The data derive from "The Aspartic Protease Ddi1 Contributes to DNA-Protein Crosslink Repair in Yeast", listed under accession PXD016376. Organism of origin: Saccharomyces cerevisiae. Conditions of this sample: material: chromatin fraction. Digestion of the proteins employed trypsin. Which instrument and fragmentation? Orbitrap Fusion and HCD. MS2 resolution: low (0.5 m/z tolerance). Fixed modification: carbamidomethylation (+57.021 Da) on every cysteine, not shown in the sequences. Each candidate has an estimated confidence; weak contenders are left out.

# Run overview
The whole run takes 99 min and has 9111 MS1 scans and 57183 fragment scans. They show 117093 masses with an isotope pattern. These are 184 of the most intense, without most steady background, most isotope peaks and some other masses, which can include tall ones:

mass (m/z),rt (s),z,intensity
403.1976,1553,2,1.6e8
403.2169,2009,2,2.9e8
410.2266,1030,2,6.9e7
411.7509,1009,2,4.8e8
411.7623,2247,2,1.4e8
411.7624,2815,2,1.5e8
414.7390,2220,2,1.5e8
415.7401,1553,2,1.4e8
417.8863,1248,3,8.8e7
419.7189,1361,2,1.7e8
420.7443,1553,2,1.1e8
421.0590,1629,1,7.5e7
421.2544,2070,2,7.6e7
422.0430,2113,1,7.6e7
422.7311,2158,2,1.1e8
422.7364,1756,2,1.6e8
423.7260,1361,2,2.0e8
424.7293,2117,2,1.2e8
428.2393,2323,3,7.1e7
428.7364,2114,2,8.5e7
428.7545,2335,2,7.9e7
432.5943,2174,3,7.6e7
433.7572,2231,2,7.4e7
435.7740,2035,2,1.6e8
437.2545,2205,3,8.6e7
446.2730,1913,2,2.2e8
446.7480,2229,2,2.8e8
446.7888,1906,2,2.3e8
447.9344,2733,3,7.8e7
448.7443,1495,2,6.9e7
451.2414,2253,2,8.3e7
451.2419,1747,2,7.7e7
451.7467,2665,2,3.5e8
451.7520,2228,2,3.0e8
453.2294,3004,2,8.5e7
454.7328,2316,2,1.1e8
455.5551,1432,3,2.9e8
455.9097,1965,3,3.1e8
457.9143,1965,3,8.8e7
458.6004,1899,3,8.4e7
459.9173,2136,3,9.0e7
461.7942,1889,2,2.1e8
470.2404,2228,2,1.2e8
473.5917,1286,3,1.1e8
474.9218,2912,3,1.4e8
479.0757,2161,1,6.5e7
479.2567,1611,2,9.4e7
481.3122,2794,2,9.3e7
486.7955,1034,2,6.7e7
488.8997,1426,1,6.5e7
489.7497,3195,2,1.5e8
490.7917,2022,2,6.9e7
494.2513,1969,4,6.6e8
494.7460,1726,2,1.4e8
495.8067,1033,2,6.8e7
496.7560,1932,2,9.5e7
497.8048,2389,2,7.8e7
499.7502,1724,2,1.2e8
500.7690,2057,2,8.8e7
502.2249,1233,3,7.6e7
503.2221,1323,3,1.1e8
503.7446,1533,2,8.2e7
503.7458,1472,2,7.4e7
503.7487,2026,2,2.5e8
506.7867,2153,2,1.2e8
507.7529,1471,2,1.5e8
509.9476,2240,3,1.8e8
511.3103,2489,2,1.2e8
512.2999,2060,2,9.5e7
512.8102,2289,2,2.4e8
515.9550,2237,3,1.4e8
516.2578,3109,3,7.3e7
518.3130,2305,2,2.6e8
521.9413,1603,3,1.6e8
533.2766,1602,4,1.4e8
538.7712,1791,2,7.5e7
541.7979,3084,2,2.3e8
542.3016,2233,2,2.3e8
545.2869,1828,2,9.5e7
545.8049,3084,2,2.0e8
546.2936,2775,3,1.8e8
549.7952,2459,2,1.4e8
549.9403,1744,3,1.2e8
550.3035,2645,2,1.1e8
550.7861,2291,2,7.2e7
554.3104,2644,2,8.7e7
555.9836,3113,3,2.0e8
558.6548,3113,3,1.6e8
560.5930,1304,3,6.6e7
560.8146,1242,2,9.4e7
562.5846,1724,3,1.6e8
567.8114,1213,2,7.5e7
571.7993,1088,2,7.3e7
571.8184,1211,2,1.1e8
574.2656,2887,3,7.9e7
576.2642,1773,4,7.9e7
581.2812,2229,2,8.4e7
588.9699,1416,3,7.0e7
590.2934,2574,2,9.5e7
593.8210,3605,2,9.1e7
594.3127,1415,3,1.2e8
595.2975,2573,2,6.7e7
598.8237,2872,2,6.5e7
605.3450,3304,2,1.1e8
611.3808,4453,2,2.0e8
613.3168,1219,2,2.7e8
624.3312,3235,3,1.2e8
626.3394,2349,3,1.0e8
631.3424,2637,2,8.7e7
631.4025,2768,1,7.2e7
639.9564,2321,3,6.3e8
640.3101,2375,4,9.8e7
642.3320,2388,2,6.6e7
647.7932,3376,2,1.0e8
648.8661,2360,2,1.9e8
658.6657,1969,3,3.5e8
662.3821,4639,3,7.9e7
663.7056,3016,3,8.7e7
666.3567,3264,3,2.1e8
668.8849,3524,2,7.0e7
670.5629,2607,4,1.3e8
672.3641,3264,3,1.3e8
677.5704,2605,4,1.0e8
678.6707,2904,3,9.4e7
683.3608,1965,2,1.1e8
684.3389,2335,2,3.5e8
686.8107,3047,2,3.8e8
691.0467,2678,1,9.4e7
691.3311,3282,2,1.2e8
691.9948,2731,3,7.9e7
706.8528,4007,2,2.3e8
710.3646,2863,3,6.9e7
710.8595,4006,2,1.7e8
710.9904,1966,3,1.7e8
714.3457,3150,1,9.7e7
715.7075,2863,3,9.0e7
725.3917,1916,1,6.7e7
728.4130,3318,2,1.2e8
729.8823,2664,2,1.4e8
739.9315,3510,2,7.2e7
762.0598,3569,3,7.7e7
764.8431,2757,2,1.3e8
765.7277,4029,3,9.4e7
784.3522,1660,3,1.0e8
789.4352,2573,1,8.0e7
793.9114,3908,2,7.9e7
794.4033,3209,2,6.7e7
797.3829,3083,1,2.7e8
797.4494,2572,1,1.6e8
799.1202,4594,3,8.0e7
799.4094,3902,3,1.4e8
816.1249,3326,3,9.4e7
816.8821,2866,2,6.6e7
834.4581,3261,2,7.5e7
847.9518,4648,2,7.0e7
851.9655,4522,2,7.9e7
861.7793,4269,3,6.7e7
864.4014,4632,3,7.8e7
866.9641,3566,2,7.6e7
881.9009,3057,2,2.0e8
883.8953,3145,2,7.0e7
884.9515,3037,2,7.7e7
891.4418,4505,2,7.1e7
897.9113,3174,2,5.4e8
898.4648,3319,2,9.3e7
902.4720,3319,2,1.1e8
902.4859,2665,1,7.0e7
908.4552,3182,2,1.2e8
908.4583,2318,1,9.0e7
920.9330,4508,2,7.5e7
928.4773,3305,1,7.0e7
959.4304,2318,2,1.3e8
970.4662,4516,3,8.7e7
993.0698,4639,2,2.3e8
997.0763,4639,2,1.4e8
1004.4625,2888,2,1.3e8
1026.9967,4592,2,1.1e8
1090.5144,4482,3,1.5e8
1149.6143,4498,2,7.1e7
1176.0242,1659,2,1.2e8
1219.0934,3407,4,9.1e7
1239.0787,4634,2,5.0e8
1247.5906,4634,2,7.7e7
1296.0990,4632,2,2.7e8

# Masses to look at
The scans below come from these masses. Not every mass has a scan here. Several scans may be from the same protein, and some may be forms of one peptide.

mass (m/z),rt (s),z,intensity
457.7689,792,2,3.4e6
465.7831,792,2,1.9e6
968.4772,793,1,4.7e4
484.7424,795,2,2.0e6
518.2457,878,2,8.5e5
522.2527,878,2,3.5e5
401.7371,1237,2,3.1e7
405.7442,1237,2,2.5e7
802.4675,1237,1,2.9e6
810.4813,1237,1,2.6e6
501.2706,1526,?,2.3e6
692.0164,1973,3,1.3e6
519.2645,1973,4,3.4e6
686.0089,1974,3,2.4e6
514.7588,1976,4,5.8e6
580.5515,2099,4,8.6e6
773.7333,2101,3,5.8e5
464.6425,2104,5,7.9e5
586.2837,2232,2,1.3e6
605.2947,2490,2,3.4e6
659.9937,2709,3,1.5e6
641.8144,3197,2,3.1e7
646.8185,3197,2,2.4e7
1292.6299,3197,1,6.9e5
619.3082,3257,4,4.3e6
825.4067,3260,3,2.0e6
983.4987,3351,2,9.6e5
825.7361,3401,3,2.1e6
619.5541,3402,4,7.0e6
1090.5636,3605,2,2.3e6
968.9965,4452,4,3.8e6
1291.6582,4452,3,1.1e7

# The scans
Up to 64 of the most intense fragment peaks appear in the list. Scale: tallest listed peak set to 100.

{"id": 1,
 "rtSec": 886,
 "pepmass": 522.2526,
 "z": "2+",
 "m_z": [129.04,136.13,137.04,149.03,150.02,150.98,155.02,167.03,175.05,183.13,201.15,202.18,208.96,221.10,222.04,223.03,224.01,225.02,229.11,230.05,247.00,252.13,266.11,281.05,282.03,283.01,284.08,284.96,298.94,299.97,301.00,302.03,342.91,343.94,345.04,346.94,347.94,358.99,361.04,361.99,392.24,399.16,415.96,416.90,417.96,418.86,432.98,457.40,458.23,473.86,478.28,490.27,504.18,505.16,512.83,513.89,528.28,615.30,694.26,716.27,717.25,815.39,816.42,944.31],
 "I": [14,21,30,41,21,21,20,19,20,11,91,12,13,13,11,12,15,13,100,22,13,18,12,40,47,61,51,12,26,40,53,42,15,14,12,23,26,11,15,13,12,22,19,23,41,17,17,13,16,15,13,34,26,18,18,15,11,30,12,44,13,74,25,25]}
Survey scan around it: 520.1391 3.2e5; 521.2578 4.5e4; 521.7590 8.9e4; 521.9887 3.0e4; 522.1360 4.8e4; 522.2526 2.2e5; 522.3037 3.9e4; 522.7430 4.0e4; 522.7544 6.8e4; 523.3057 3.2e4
Sequences that fit:
1. VEVTSEDEK(+8.01)	0.99
Assigned peaks:
155.02: y1 +K(+8.01)
399.16: y3 +DE
528.28: y4 +E
615.30: y5 +S
716.27: y6 +T
815.39: y7 +V
944.31: y8 +E
229.11: b2 +VE
137.04: y1-H2O
266.11: y2-H2O
201.15: a2
717.25: y6+i
816.42: y7+i

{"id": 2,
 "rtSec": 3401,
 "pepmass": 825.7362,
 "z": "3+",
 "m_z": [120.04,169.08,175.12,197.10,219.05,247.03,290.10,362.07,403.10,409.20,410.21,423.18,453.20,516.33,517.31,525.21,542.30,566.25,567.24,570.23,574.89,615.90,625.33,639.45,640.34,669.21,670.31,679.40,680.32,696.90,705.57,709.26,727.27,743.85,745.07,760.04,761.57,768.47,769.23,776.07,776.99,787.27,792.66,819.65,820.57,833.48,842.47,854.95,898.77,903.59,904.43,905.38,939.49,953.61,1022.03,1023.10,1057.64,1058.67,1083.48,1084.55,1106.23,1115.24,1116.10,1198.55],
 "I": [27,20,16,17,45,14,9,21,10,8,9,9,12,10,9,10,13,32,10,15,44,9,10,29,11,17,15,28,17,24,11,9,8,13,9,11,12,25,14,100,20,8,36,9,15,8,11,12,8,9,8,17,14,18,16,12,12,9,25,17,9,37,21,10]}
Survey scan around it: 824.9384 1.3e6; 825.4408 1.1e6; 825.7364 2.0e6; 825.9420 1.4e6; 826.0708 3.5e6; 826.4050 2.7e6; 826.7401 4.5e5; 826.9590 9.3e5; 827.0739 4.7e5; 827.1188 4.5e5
Sequences that fit:
1. VFDAHVVHQDEN(+0.98)GSFLLYIDR	0.98
Assigned peaks:
175.12: y1 +R
290.10: y2 +D
403.10: y3 +I
566.25: y4 +Y
679.40: y5 +L
939.49: y7 +FL
1083.48: y9 +GS
1198.55: y10 +N(+0.98)
953.61: y16(2+)
1022.03: y17(2+) +H
1057.64: y18(2+) +A
705.57: y18(3+)
1115.24: y19(2+) +D
743.85: y19(3+)
247.03: b2 +VF
362.07: b3 +D
570.23: b5 +AH
669.21: b6 +V
768.47: b7 +V
905.38: b8 +H
453.20: b8(2+)
574.89: b10(2+) +QD
639.45: b11(2+) +E
696.90: b12(2+) +N(+0.98)
842.47: b15(2+) +GSF
898.77: b16(2+) +L
833.48: b15-H2O(2+)
219.05: a2
542.30: y9(2+) or a5
792.66: y6 or y20(3+)
120.04: imm(F)
567.24: y4+i
1084.55: y9+i

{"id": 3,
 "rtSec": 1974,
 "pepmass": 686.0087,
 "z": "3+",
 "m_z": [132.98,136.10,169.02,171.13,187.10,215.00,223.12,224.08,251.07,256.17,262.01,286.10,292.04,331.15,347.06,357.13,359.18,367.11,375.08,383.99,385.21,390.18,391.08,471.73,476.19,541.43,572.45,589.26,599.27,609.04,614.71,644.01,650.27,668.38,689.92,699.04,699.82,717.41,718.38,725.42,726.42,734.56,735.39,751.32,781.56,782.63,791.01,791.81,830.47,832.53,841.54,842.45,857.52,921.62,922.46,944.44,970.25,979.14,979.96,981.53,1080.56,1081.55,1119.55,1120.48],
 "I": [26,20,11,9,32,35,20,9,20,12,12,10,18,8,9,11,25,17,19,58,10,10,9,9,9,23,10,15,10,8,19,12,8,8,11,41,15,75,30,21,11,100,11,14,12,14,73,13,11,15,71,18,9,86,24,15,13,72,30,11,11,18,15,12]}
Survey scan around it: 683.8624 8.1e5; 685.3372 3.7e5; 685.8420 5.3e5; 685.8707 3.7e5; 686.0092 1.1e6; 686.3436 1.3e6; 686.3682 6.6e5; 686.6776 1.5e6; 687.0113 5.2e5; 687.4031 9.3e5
Sequences that fit:
1. VDCTLATVDHNIPTESRK	0.99
Assigned peaks:
390.18: y3 +SRK
717.41: y6 +PTE
359.18: y6(2+)
830.47: y7 +I
944.44: y8 +N
1081.55: y9 +H
541.43: y9(2+)
599.27: y10(2+) +D
699.04: y12(2+) +TV
734.56: y13(2+) +A
791.01: y14(2+) +L
841.54: y15(2+) +T
921.62: y16(2+) +C
979.14: y17(2+) +D
215.00: b2 +VD
375.08: b3 +C
476.19: b4 +T
589.26: b5 +L
357.13: b3-H2O
187.10: a2
347.06: a3
718.38: y6+i

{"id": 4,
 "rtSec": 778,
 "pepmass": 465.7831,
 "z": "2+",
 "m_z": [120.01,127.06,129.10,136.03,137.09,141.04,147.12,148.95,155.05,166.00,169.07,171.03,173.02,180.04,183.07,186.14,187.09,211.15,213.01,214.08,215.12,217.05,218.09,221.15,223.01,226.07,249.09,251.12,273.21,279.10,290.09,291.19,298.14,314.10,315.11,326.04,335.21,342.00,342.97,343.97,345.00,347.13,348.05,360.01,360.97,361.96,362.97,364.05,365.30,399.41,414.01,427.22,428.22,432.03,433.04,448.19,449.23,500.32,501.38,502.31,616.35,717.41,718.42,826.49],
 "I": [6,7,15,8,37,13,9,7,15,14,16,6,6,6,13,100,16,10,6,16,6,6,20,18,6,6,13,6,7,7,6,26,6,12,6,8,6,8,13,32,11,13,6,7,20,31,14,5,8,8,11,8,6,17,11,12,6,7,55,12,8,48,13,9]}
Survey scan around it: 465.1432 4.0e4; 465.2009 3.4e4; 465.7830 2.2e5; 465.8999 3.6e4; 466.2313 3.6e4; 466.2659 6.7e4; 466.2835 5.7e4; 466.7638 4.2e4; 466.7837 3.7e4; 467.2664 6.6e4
Sequences that fit:
1. NVTDPIK(+8.01)K(+8.01)	0.99
Assigned peaks:
155.05: y1 +K(+8.01)
291.19: y2 +K(+8.01)
501.38: y4 +PI
251.12: y4(2+)
616.35: y5 +D
717.41: y6 +T
214.08: b2 +NV
315.11: b3 +T
137.09: y1-H2O
273.21: y2-H2O
298.14: b3-NH3
186.14: a2
502.31: y4+i
718.42: y6+i

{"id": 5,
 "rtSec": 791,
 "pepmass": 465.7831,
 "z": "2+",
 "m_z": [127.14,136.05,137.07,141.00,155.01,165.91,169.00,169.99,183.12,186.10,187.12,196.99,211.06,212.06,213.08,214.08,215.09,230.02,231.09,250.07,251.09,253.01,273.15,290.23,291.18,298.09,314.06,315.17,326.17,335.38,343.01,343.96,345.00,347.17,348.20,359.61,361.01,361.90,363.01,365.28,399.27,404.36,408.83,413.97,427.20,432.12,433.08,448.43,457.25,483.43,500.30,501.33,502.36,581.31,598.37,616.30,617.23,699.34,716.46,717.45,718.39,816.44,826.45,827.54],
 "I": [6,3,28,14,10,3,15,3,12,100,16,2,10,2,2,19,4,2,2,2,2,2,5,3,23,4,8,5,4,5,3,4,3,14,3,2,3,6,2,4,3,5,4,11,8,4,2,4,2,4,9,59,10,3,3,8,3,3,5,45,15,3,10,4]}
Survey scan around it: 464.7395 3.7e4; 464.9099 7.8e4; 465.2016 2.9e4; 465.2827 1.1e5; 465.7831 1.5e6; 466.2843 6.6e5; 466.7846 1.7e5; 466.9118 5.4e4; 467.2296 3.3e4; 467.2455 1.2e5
Same precursor as scan 4 and at about the same time. Recurring here: that scan's b2, b3, y1, y2, y4, y5 and y6.
Sequences that fit:
1. NVTDPIK(+8.01)K(+8.01)	0.99
Assigned peaks:
155.01: y1 +K(+8.01)
291.18: y2 +K(+8.01)
404.36: y3 +I
501.33: y4 +P
616.30: y5 +D
717.45: y6 +T
816.44: y7 +V
214.08: b2 +NV
315.17: b3 +T
137.07: y1-H2O
273.15: y2-H2O
598.37: y5-H2O
699.34: y6-H2O
196.99: b2-NH3
298.09: b3-NH3
186.10: a2
502.36: y4+i
617.23: y5+i
718.39: y6+i

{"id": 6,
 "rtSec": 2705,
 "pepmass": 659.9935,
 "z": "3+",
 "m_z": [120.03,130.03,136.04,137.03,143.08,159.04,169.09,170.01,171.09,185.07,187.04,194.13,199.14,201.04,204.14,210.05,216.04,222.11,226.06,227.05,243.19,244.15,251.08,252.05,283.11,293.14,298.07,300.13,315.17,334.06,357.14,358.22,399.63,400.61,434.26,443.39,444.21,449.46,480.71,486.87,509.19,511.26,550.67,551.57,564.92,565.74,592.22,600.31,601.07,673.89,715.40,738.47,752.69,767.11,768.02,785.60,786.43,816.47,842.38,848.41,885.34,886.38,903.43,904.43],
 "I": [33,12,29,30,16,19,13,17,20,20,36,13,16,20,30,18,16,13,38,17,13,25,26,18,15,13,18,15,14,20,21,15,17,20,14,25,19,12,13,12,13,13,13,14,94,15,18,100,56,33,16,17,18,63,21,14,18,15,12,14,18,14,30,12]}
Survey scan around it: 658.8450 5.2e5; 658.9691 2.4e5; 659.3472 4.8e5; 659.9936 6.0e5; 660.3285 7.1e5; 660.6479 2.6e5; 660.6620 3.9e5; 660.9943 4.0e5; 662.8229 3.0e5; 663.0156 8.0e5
Sequences that fit:
1. HLVHEVTSPQAFEGLENA	0.99
Assigned peaks:
204.14: y2 +NA
251.08: b2 +HL
244.15: b4(2+) +VH
715.40: b6 +EV
816.47: b7 +T
903.43: b8 +S
564.92: b10(2+) +PQ
600.31: b11(2+) +A
673.89: b12(2+) +F
738.47: b13(2+) +E
767.11: b14(2+) +G
187.04: y2-NH3
885.34: b8-H2O
120.03: imm(F)
904.43: b8+i

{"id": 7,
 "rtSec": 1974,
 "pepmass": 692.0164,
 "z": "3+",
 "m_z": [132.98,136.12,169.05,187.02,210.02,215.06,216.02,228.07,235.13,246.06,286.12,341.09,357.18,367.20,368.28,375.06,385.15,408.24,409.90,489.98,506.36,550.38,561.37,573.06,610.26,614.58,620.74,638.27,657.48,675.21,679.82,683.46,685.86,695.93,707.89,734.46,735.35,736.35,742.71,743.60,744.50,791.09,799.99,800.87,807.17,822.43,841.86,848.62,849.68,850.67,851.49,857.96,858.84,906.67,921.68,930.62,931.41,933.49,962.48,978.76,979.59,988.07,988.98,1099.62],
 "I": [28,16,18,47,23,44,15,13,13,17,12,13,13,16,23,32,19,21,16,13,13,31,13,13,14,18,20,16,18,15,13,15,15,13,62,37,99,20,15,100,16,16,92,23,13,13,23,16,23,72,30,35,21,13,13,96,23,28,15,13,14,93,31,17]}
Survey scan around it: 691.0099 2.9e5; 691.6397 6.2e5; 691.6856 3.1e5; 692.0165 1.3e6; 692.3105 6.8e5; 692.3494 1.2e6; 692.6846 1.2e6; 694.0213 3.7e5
Against scan 3, this peptide measures about 18.02 Da heavier. Shared peaks include that scan's b2 and b3. Moved by the same mass, divided by the ion's charge: that scan's y3 to 408.24, y6 to 735.35, y6(2+) to 368.28, y7 to 848.62, y8 to 962.48.
Sequences that fit:
1. VDCTLATVDHNIPTESR(+10.01)K(+8.01)	0.99
Assigned peaks:
408.24: y3 +SR(+10.01)K(+8.01)
638.27: y5 +TE
735.35: y6 +P
368.28: y6(2+)
848.62: y7 +I
962.48: y8 +N
1099.62: y9 +H
550.38: y9(2+)
657.48: y11(2+) +VD
707.89: y12(2+) +T
743.60: y13(2+) +A
799.99: y14(2+) +L
850.67: y15(2+) +T
930.62: y16(2+) +C
988.07: y17(2+) +D
215.06: b2 +VD
375.06: b3 +C
187.02: a2
736.35: y6+i

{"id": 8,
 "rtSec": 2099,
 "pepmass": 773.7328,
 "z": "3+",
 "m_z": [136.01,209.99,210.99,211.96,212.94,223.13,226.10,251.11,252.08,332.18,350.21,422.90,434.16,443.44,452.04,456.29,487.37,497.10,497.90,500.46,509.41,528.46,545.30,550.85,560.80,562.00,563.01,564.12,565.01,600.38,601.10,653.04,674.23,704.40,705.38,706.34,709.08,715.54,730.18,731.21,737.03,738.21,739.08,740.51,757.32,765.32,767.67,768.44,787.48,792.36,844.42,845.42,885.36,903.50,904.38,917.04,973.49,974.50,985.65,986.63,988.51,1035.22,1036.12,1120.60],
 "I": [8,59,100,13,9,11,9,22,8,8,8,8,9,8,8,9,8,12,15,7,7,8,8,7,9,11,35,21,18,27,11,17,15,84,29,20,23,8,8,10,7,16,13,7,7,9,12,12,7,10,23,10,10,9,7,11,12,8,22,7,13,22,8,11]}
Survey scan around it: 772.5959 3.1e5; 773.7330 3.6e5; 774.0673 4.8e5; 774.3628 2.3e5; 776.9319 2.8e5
Relative to scan 6, this peptide measures about 341.22 Da heavier. Shared peaks include scan 6's b2, b6, b8, b11(2+) and b13(2+). Moved by the same mass: that scan's y2 to 545.30 (y5 here).
Sequences that fit:
1. HLVHEVTSPQAFEGLENAGRK	0.99
Assigned peaks:
545.30: y5
674.23: y6 +E
787.48: y7 +L
844.42: y8 +G
422.90: y8(2+)
973.49: y9 +E
1120.60: y10 +F
560.80: y10(2+)
709.08: y13(2+) +PQA
917.04: y17(2+)
985.65: y18(2+) +H
1035.22: y19(2+) +V
251.11: b2 +HL
350.21: b3 +V
715.54: b6 +HEV
903.50: b8 +TS
600.38: b11(2+) +PQA
738.21: b13(2+) +FE
332.18: b3-H2O
885.36: b8-H2O
223.13: a2
487.37: b4 or y9(2+)
845.42: y8+i
974.50: y9+i

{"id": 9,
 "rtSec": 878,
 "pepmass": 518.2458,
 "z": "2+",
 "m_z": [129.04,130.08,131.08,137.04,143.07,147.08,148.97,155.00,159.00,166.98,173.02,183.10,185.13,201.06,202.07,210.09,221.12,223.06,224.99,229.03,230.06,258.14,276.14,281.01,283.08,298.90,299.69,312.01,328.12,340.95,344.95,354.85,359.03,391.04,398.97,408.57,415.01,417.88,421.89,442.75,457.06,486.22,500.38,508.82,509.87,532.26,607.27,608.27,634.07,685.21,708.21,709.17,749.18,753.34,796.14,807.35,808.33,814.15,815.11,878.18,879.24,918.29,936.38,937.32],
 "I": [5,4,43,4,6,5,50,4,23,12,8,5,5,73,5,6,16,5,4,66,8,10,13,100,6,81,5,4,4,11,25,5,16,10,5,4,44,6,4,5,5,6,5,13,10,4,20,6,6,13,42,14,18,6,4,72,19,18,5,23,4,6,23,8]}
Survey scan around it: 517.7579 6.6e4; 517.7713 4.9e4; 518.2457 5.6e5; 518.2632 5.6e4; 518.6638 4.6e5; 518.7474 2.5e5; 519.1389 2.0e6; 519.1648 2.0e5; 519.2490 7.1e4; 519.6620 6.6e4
Relative to scan 1, the neutral mass is about 8.01 Da lighter. The peaks in common include scan 1's b2. Moved by the same mass: scan 1's y1 to 147.08, y3 to 391.04, y5 to 607.27, y6 to 708.21, y7 to 807.35.
Sequences that fit:
1. VEVTSEDEK	0.99
Assigned peaks:
147.08: y1 +K
276.14: y2 +E
391.04: y3 +D
607.27: y5 +SE
708.21: y6 +T
807.35: y7 +V
936.38: y8 +E
229.03: b2 +VE
328.12: b3 +V
129.04: y1-H2O
258.14: y2-H2O
918.29: y8-H2O
201.06: a2
608.27: y5+i
709.17: y6+i
808.33: y7+i
937.32: y8+i

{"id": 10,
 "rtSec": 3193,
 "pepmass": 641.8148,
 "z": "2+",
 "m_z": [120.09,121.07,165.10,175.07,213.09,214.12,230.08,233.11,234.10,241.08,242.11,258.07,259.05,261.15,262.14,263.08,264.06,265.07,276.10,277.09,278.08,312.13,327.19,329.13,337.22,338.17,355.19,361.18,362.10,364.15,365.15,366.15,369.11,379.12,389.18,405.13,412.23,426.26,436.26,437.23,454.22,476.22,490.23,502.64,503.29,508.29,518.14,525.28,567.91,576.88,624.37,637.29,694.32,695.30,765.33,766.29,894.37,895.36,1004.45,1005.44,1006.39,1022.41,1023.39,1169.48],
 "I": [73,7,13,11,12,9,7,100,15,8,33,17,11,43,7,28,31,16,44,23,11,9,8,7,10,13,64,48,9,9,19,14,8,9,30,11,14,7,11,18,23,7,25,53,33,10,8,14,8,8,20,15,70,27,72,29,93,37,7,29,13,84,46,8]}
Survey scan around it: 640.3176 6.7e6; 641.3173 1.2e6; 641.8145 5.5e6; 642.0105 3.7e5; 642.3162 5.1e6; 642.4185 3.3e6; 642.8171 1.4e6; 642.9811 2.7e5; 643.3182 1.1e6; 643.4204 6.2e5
Sequences that fit:
1. IFQEAGFEWR	0.99
Assigned peaks:
175.07: y1 +R
490.23: y3 +EW
637.29: y4 +F
694.32: y5 +G
765.33: y6 +A
894.37: y7 +E
1022.41: y8 +Q
1169.48: y9 +F
261.15: b2 +IF
389.18: b3 +Q
518.14: b4 +E
1004.45: y8-H2O
1005.44: y8-NH3
233.11: a2
361.18: y2 or a3
120.09: imm(F)
695.30: y5+i
766.29: y6+i
895.36: y7+i
1006.39: y8-NH3+i
1023.39: y8+i

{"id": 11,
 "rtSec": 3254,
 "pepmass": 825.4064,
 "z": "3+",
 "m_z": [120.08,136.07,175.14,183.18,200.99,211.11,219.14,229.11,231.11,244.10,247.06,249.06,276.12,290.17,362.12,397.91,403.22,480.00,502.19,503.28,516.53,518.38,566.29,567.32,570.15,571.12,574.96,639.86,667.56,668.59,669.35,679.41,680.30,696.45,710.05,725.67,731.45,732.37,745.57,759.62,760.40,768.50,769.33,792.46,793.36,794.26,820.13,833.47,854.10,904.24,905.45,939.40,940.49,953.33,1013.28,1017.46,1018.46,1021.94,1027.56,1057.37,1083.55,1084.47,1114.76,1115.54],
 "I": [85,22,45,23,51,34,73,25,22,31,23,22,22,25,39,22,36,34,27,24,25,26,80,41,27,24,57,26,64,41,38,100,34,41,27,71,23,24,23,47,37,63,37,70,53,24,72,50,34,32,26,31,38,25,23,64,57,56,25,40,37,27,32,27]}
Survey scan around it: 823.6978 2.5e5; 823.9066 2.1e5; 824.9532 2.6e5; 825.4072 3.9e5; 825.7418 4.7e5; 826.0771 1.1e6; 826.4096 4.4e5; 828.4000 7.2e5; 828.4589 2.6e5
Relative to scan 2, the neutral mass is about 0.99 Da lighter. Shared peaks include scan 2's y4, y5, y7, y9, y16(2+), y17(2+), y18(2+) and y19(2+).
Sequences that fit:
1. VFDAHVVHQDENGSFLLYIDR	0.99
Assigned peaks:
175.14: y1 +R
290.17: y2 +D
403.22: y3 +I
566.29: y4 +Y
679.41: y5 +L
792.46: y6 +L
939.40: y7 +F
1083.55: y9 +GS
854.10: y14(2+)
953.33: y16(2+) +VV
1021.94: y17(2+) +H
1057.37: y18(2+) +A
1114.76: y19(2+) +D
247.06: b2 +VF
362.12: b3 +D
574.96: b10(2+)
696.45: b12(2+) +EN
229.11: b2-H2O
1027.56: b18-H2O(2+)
219.14: a2
768.50: b14(2+) or b7
120.08: imm(F)
136.07: imm(Y)
680.30: y5+i
1084.47: y9+i

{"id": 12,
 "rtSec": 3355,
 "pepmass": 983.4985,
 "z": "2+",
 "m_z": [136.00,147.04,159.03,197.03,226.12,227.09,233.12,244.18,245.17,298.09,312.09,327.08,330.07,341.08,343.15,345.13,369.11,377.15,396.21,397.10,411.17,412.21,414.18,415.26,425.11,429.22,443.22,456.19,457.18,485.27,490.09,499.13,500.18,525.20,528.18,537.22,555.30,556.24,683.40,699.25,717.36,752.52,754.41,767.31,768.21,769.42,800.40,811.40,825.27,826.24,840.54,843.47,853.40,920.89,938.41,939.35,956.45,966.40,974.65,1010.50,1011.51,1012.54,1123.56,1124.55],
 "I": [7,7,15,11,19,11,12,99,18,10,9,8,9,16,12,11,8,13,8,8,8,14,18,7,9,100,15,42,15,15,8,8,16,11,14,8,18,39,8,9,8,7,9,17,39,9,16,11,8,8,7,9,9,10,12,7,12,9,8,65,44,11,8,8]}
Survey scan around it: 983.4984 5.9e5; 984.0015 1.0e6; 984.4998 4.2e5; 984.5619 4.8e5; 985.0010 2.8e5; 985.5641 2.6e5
Sequences that fit:
1. WGTSPQDALPITGSVPDPK	0.99
Assigned peaks:
147.04: y1 +K
244.18: y2 +P
456.19: y4 +PD
555.30: y5 +V
699.25: y7 +GS
800.40: y8 +T
1010.50: y10 +PI
1123.56: y11 +L
768.21: y15(2+)
811.40: y16(2+) +S
345.13: b3 +WGT
843.47: b8
956.45: b9 +L
327.08: b3-H2O
414.18: b4-H2O
825.27: b8-H2O
938.41: b9-H2O
226.12: b2-H2O or y2-H2O
974.65: precursor-H2O(2+)
415.26: b4-H2O+i
457.18: y4+i
1011.51: y10+i

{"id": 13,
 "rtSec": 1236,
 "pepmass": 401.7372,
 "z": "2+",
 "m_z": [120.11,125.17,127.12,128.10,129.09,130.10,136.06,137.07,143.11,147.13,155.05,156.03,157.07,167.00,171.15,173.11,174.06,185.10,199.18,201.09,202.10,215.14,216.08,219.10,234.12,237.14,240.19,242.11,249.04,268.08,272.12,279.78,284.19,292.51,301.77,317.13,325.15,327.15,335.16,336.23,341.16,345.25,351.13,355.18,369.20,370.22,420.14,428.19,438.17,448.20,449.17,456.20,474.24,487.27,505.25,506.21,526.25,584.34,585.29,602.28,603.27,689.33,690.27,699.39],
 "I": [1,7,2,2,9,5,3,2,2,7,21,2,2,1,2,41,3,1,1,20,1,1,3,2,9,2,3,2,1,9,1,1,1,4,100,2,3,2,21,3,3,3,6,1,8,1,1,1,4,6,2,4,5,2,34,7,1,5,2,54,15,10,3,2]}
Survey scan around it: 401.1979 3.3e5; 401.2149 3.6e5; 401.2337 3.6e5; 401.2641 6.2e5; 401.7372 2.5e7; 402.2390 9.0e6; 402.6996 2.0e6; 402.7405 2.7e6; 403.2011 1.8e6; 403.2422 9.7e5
Sequences that fit:
1. LSPGITSK	0.99
Assigned peaks:
147.13: y1 +K
234.12: y2 +S
335.16: y3 +T
448.20: y4 +I
505.25: y5 +G
602.28: y6 +P
301.77: y6(2+)
689.33: y7 +S
345.25: y7(2+)
201.09: b2 +LS
129.09: y1-H2O
216.08: y2-H2O
487.27: y5-H2O
584.34: y6-H2O
173.11: a2
449.17: y4+i
506.21: y5+i
603.27: y6+i
690.27: y7+i

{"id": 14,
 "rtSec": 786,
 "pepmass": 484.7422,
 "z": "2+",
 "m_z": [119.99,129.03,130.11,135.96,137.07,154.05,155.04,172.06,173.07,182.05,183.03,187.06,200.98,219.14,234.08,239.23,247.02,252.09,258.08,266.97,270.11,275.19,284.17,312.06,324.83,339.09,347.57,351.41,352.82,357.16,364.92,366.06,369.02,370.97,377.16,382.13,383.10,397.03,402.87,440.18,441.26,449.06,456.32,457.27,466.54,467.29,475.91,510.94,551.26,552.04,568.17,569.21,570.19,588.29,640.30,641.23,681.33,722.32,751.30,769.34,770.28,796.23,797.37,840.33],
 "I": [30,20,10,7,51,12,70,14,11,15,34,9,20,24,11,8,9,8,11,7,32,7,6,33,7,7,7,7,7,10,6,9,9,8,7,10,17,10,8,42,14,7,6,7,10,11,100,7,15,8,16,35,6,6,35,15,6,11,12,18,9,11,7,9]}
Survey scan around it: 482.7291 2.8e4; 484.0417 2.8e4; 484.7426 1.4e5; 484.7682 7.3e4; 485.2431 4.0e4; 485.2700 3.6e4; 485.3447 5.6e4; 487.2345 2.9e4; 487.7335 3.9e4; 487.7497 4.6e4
Sequences that fit:
1. QAEAEGLDK(+8.01)	0.99
Assigned peaks:
155.04: y1 +K(+8.01)
270.11: y2 +D
440.18: y4 +GL
569.21: y5 +E
640.30: y6 +A
769.34: y7 +E
840.33: y8 +A
137.07: y1-H2O
252.09: y2-H2O
551.26: y5-H2O
751.30: y7-H2O
182.05: b2-H2O
183.03: b2-NH3
312.06: b3-NH3
382.13: b4-H2O
568.17: b6-H2O
681.33: b7-H2O
796.23: b8-H2O
172.06: a2
383.10: y3 or b4-NH3
475.91: precursor-H2O(2+)
441.26: y4+i
570.19: y5+i
641.23: y6+i
770.28: y7+i

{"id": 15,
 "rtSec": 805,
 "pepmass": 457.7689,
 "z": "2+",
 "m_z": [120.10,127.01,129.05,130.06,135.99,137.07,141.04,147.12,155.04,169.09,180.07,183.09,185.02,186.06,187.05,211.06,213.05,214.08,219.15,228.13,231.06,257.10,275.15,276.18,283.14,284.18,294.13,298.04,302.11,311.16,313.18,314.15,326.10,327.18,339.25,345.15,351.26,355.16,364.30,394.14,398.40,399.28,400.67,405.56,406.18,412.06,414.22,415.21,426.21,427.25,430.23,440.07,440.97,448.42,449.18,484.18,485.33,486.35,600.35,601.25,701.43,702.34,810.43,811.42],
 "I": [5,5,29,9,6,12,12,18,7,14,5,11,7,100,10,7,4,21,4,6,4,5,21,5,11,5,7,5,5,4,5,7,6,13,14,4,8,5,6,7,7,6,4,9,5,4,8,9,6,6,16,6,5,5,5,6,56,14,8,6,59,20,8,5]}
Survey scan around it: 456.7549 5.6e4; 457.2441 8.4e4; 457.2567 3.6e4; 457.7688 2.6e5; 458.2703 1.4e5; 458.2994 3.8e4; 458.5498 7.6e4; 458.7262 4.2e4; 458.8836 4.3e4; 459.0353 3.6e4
Against scan 4, the neutral mass is about 16.03 Da lighter. Shared peaks include scan 4's b2. Shifted by that mass: that scan's y2 to 275.15, y4 to 485.33, y5 to 600.35, y6 to 701.43.
Sequences that fit:
1. NVTDPIKK	0.99
Assigned peaks:
147.12: y1 +K
275.15: y2 +K
485.33: y4 +PI
600.35: y5 +D
701.43: y6 +T
214.08: b2 +NV
430.23: b4 +TD
129.05: y1-H2O
298.04: b3-NH3
186.06: a2
486.35: y4+i
702.34: y6+i

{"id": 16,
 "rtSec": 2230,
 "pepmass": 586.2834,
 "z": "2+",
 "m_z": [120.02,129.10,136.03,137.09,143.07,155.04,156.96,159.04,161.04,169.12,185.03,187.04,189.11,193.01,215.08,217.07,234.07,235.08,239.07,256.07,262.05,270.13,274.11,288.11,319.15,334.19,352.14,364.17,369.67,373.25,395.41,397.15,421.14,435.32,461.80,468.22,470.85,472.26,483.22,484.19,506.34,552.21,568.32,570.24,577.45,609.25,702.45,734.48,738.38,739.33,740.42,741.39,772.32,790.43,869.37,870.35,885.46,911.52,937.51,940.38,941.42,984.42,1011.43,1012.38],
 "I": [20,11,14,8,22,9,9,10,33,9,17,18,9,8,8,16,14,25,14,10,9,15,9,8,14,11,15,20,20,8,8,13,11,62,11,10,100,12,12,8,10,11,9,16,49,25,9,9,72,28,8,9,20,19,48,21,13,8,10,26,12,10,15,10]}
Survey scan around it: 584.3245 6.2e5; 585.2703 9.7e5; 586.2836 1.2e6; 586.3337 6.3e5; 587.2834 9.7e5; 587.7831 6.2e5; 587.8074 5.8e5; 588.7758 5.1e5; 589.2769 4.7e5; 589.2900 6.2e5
Sequences that fit:
1. THLMSPAMAAAA	0.99
Assigned peaks:
161.04: y2 +AA
239.07: b2 +TH
352.14: b3 +L
483.22: b4 +M
570.24: b5 +S
738.38: b7 +PA
869.37: b8 +M
435.32: b8(2+)
940.38: b9 +A
470.85: b9(2+)
1011.43: b10 +A
143.07: y2-H2O
334.19: b3-H2O
552.21: b5-H2O
577.45: precursor-H2O(2+)
739.33: b7+i
870.35: b8+i
941.42: b9+i
1012.38: b10+i

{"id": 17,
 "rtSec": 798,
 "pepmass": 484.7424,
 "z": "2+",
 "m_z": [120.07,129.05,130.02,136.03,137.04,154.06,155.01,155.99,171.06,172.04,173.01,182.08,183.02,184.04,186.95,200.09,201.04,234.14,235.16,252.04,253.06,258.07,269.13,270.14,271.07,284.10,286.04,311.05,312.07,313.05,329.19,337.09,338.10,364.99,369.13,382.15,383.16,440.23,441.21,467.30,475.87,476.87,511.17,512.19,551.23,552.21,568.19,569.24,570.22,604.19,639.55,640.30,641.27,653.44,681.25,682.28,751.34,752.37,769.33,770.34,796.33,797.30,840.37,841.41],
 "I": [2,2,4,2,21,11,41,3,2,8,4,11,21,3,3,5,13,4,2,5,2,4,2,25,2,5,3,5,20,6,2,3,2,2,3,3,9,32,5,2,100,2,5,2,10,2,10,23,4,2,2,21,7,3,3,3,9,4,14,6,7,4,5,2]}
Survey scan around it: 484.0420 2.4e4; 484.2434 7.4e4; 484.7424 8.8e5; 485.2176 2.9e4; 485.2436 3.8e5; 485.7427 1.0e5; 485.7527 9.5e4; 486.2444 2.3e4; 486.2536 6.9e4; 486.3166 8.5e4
The same precursor as scan 14 and at about the same time. Shared peaks include that scan's y1, y2, y4, y5, y6, y7 and y8.
Sequences that fit:
1. QAEAEGLDK(+8.01)	0.99
Assigned peaks:
155.01: y1 +K(+8.01)
270.14: y2 +D
383.16: y3 +L
440.23: y4 +G
569.24: y5 +E
640.30: y6 +A
769.33: y7 +E
840.37: y8 +A
200.09: b2 +QA
329.19: b3 +E
137.04: y1-H2O
252.04: y2-H2O
551.23: y5-H2O
751.34: y7-H2O
182.08: b2-H2O
183.02: b2-NH3
311.05: b3-H2O
312.07: b3-NH3
382.15: b4-H2O
511.17: b5-H2O
568.19: b6-H2O
681.25: b7-H2O
796.33: b8-H2O
172.04: a2
475.87: precursor-H2O(2+)
441.21: y4+i
570.22: y5+i
641.27: y6+i
770.34: y7+i
841.41: y8+i

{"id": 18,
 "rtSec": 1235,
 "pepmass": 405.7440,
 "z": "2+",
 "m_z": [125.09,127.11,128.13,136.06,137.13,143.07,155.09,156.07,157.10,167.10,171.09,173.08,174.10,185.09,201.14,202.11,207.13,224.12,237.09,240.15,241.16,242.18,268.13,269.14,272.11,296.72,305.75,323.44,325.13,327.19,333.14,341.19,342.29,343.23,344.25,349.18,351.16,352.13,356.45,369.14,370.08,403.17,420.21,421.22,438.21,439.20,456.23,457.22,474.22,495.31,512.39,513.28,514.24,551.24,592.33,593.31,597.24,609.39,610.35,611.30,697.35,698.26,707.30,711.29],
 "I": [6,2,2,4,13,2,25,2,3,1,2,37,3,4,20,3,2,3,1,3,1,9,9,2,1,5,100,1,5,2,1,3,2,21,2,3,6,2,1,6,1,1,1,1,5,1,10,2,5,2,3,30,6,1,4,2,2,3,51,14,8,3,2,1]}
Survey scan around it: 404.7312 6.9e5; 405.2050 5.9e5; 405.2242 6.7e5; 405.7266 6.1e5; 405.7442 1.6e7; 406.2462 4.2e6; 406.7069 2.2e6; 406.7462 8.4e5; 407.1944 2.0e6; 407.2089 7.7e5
Against scan 13, this peptide measures about 8.01 Da heavier. The peaks in common include that scan's b2. Moved by the same mass: that scan's y1 to 155.09, y2 to 242.18, y3 to 343.23, y4 to 456.23, y5 to 513.28.
Sequences that fit:
1. LSPGITSK(+8.01)	0.99
Assigned peaks:
155.09: y1 +K(+8.01)
242.18: y2 +S
343.23: y3 +T
456.23: y4 +I
513.28: y5 +G
610.35: y6 +P
305.75: y6(2+)
697.35: y7 +S
349.18: y7(2+)
201.14: b2 +LS
137.13: y1-H2O
224.12: y2-H2O
325.13: y3-H2O
438.21: y4-H2O
592.33: y6-H2O
173.08: a2
457.22: y4+i
514.24: y5+i
611.30: y6+i
698.26: y7+i

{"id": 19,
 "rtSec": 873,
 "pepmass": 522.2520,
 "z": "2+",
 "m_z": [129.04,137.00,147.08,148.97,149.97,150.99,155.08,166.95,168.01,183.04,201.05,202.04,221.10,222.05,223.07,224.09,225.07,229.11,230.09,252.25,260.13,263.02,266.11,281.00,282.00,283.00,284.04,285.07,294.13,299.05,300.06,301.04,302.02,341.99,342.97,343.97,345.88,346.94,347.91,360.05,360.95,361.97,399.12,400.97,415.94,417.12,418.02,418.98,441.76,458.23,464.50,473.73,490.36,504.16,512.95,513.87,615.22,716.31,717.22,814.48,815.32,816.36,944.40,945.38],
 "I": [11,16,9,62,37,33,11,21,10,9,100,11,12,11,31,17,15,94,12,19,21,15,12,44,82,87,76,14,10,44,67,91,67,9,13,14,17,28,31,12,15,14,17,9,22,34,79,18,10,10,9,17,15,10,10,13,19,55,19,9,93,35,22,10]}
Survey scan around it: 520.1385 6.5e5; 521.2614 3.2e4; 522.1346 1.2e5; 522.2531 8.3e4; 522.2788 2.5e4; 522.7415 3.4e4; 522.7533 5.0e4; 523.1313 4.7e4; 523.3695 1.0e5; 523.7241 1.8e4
The same precursor as scan 1 and at about the same time. The peaks in common include scan 1's b2, y1, y3, y5, y6, y7 and y8.
Sequences that fit:
1. VEVTSEDEK(+8.01)	0.99
Assigned peaks:
155.08: y1 +K(+8.01)
399.12: y3 +DE
615.22: y5 +SE
716.31: y6 +T
815.32: y7 +V
944.40: y8 +E
229.11: b2 +VE
137.00: y1-H2O
266.11: y2-H2O
201.05: a2
300.06: a3
717.22: y6+i
816.36: y7+i
945.38: y8+i

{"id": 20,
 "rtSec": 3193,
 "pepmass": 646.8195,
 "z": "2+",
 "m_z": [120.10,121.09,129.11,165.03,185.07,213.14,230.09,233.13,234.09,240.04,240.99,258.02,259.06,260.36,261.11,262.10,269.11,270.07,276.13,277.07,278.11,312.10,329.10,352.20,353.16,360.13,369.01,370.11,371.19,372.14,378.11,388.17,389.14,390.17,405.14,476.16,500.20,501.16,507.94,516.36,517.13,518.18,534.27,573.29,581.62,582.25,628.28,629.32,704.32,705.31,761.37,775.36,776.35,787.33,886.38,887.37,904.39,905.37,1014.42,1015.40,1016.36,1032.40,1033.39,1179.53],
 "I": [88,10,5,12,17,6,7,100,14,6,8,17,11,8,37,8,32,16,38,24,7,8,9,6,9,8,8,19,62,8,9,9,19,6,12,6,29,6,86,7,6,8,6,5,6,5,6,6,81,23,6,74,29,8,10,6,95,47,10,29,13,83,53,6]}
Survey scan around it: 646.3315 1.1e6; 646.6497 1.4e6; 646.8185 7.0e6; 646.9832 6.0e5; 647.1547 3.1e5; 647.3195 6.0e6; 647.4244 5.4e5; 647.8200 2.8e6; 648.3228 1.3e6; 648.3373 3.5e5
Compared with scan 10, the neutral mass is about 10.01 Da heavier. Shared peaks include scan 10's b2, b3 and b4. Moved by the same mass: scan 10's y1 to 185.07, y5 to 704.32, y6 to 775.36, y7 to 904.39, y8 to 1032.40.
Sequences that fit:
1. IFQEAGFEWR(+10.01)	0.99
Assigned peaks:
185.07: y1 +R(+10.01)
371.19: y2 +W
704.32: y5 +GFE
775.36: y6 +A
388.17: y6(2+)
904.39: y7 +E
1032.40: y8 +Q
1179.53: y9 +F
261.11: b2 +IF
389.14: b3 +Q
518.18: b4 +E
353.16: y2-H2O
886.38: y7-H2O
1014.42: y8-H2O
1015.40: y8-NH3
628.28: b6-H2O
233.13: a2
500.20: y3 or b4-H2O
120.10: imm(F)
390.17: b3+i
705.31: y5+i
905.37: y7+i
1016.36: y8-NH3+i
1033.39: y8+i

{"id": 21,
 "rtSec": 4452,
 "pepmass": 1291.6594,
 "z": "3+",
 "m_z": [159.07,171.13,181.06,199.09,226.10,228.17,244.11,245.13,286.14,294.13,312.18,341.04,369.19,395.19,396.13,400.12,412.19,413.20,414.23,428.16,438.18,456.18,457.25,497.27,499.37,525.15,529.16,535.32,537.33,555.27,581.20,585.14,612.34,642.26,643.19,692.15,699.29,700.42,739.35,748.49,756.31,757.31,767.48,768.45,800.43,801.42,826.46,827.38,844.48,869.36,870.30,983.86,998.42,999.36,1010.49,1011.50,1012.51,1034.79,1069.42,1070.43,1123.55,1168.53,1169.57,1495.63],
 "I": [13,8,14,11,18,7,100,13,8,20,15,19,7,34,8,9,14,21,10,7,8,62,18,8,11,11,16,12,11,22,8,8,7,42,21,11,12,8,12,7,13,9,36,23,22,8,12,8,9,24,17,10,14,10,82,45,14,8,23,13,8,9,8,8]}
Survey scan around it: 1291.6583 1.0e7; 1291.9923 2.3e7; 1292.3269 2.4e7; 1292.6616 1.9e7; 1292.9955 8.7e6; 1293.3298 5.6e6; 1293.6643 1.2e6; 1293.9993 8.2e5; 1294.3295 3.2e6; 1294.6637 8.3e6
Compared with scan 12, this peptide measures about 1906.97 Da heavier. Shared peaks include that scan's y2, y4, y5, y7, y8, y10 and y11.
Sequences that fit:
1. FDHEINIEAVDVIPTITWGTSPQDALPITGSVPDPK	0.99
Assigned peaks:
244.11: y2 +PK
456.18: y4 +PD
555.27: y5 +V
699.29: y7 +GS
800.43: y8 +T
1010.49: y10 +PI
1123.55: y11 +L
983.86: y19(2+)
400.12: b3 +FDH
529.16: b4 +E
756.31: b6 +IN
869.36: b7 +I
998.42: b8 +E
1069.42: b9 +A
535.32: b9(2+)
1168.53: b10 +V
1495.63: b13 +DVI
748.49: b13(2+)
226.10: y2-H2O
438.18: y4-H2O
537.33: y5-H2O
642.26: y6 or b5
739.35: b6-NH3 or b13-H2O(2+)
159.07: imm(W)
457.25: y4+i
801.42: y8+i
870.30: b7+i
999.36: b8+i
1011.50: y10+i
1070.43: b9+i
1169.57: b10+i

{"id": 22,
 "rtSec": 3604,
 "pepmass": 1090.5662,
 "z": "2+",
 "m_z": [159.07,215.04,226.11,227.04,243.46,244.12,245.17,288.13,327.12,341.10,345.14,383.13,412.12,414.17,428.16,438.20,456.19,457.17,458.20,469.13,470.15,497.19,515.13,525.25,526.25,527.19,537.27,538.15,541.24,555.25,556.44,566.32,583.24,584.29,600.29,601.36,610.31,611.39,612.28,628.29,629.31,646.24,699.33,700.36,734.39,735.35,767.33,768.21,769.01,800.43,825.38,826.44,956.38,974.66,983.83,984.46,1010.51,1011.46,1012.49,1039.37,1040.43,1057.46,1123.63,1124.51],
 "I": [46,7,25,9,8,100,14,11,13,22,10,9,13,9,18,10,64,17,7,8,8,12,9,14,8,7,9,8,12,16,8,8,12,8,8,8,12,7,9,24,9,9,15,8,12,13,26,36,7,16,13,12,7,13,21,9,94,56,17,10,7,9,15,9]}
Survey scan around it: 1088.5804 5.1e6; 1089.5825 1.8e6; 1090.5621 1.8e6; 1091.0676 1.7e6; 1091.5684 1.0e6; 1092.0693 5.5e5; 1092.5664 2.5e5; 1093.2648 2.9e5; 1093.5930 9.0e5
Relative to scan 12, this peptide measures about 214.14 Da heavier. Shared peaks include that scan's y2, y4, y5, y7, y8, y10, y11 and y15(2+). Moved by the same mass: scan 12's b8 to 1057.46 (b10 here).
Sequences that fit:
1. ITWGTSPQDALPITGSVPDPK	0.99
Assigned peaks:
244.12: y2 +PK
456.19: y4 +PD
555.25: y5 +V
699.33: y7 +GS
800.43: y8 +T
1010.51: y10 +PI
1123.63: y11 +L
768.21: y15(2+)
215.04: b2 +IT
458.20: b4 +WG
646.24: b6 +TS
1057.46: b10
226.11: y2-H2O
341.10: y3-H2O
438.20: y4-H2O
537.27: y5-H2O
383.13: b3-H2O
541.24: b5-H2O
628.29: b6-H2O
1039.37: b10-H2O
159.07: imm(W)
457.17: y4+i
629.31: b6-H2O+i
700.36: y7+i
1011.46: y10+i
1124.51: y11+i

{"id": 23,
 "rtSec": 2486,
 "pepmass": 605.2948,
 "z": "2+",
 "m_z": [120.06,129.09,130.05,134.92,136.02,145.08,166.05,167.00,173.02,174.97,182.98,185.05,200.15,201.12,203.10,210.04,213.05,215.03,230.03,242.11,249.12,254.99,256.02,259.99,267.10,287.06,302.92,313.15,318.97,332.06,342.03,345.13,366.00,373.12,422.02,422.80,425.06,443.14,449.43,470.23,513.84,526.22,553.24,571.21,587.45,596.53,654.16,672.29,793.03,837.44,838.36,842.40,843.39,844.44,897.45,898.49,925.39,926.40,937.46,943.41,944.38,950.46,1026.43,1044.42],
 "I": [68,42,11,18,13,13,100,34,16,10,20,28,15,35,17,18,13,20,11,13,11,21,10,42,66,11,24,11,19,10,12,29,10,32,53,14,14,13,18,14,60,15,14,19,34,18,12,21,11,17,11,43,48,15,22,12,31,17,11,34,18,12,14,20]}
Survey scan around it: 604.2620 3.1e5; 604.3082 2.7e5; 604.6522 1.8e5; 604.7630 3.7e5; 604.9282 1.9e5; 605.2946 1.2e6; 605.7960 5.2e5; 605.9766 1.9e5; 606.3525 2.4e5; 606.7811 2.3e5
Sequences that fit:
1. AGMIKPDETTF	0.99
Assigned peaks:
166.05: y1 +F
267.10: y2 +T
837.44: y7
950.46: y8 +I
129.09: b2 +AG
259.99: b3 +M
373.12: b4 +I
842.40: b8
943.41: b9 +T
1044.42: b10 +T
249.12: y2-H2O
242.11: b3-H2O
925.39: b9-H2O
1026.43: b10-H2O
345.13: a4
596.53: precursor-H2O(2+)
120.06: imm(F)
838.36: y7+i
944.38: b9+i

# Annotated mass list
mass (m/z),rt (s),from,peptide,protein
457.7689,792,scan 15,NVTDPIKK,LEU1
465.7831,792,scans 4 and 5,NVTDPIK(+8.01)K(+8.01),LEU1
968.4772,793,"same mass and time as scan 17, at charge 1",QAEAEGLDK(+8.01),LEU1
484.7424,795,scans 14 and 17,QAEAEGLDK(+8.01),LEU1
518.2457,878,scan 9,VEVTSEDEK,LEU1
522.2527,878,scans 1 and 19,VEVTSEDEK(+8.01),LEU1
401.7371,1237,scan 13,LSPGITSK,LEU1
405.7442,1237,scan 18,LSPGITSK(+8.01),LEU1
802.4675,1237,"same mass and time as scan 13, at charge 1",LSPGITSK,LEU1
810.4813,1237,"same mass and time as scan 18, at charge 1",LSPGITSK(+8.01),LEU1
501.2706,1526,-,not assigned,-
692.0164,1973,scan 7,VDCTLATVDHNIPTESR(+10.01)K(+8.01),LEU1
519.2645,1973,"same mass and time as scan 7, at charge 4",VDCTLATVDHNIPTESR(+10.01)K(+8.01),LEU1
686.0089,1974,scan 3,VDCTLATVDHNIPTESRK,LEU1
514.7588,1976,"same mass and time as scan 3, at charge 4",VDCTLATVDHNIPTESRK,LEU1
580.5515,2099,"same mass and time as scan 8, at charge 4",HLVHEVTSPQAFEGLENAGRK,LEU1
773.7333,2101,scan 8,HLVHEVTSPQAFEGLENAGRK,LEU1
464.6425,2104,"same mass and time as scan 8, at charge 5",HLVHEVTSPQAFEGLENAGRK,LEU1
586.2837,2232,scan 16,THLMSPAMAAAA,LEU1
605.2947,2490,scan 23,AGMIKPDETTF,LEU1
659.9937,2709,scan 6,HLVHEVTSPQAFEGLENA,LEU1
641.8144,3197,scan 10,IFQEAGFEWR,LEU1
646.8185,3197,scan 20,IFQEAGFEWR(+10.01),LEU1
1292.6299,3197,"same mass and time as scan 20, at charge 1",IFQEAGFEWR(+10.01),LEU1
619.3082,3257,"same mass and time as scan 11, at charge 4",VFDAHVVHQDENGSFLLYIDR,LEU1
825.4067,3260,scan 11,VFDAHVVHQDENGSFLLYIDR,LEU1
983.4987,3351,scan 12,WGTSPQDALPITGSVPDPK,LEU1
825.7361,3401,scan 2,VFDAHVVHQDEN(+0.98)GSFLLYIDR,LEU1
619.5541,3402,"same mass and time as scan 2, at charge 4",VFDAHVVHQDEN(+0.98)GSFLLYIDR,LEU1
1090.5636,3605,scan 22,ITWGTSPQDALPITGSVPDPK,LEU1
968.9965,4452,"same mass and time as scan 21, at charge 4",FDHEINIEAVDVIPTITWGTSPQDALPITGSVPDPK,LEU1
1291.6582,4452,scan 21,FDHEINIEAVDVIPTITWGTSPQDALPITGSVPDPK,LEU1

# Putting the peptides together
- Scans 1, 2, 3, 4, 5, 6, 7, 8, 9, 10, 11, 12, 13, 14, 15, 16, 17, 18, 19, 20, 21, 22 and 23: 14 peptides of 3-isopropylmalate dehydratase (LEU1, P07264). These scans cover residues 16-57, 61-78, 187-194, 243-253, 286-329, 399-417, 456-467 and 491-499 of its 779 residues.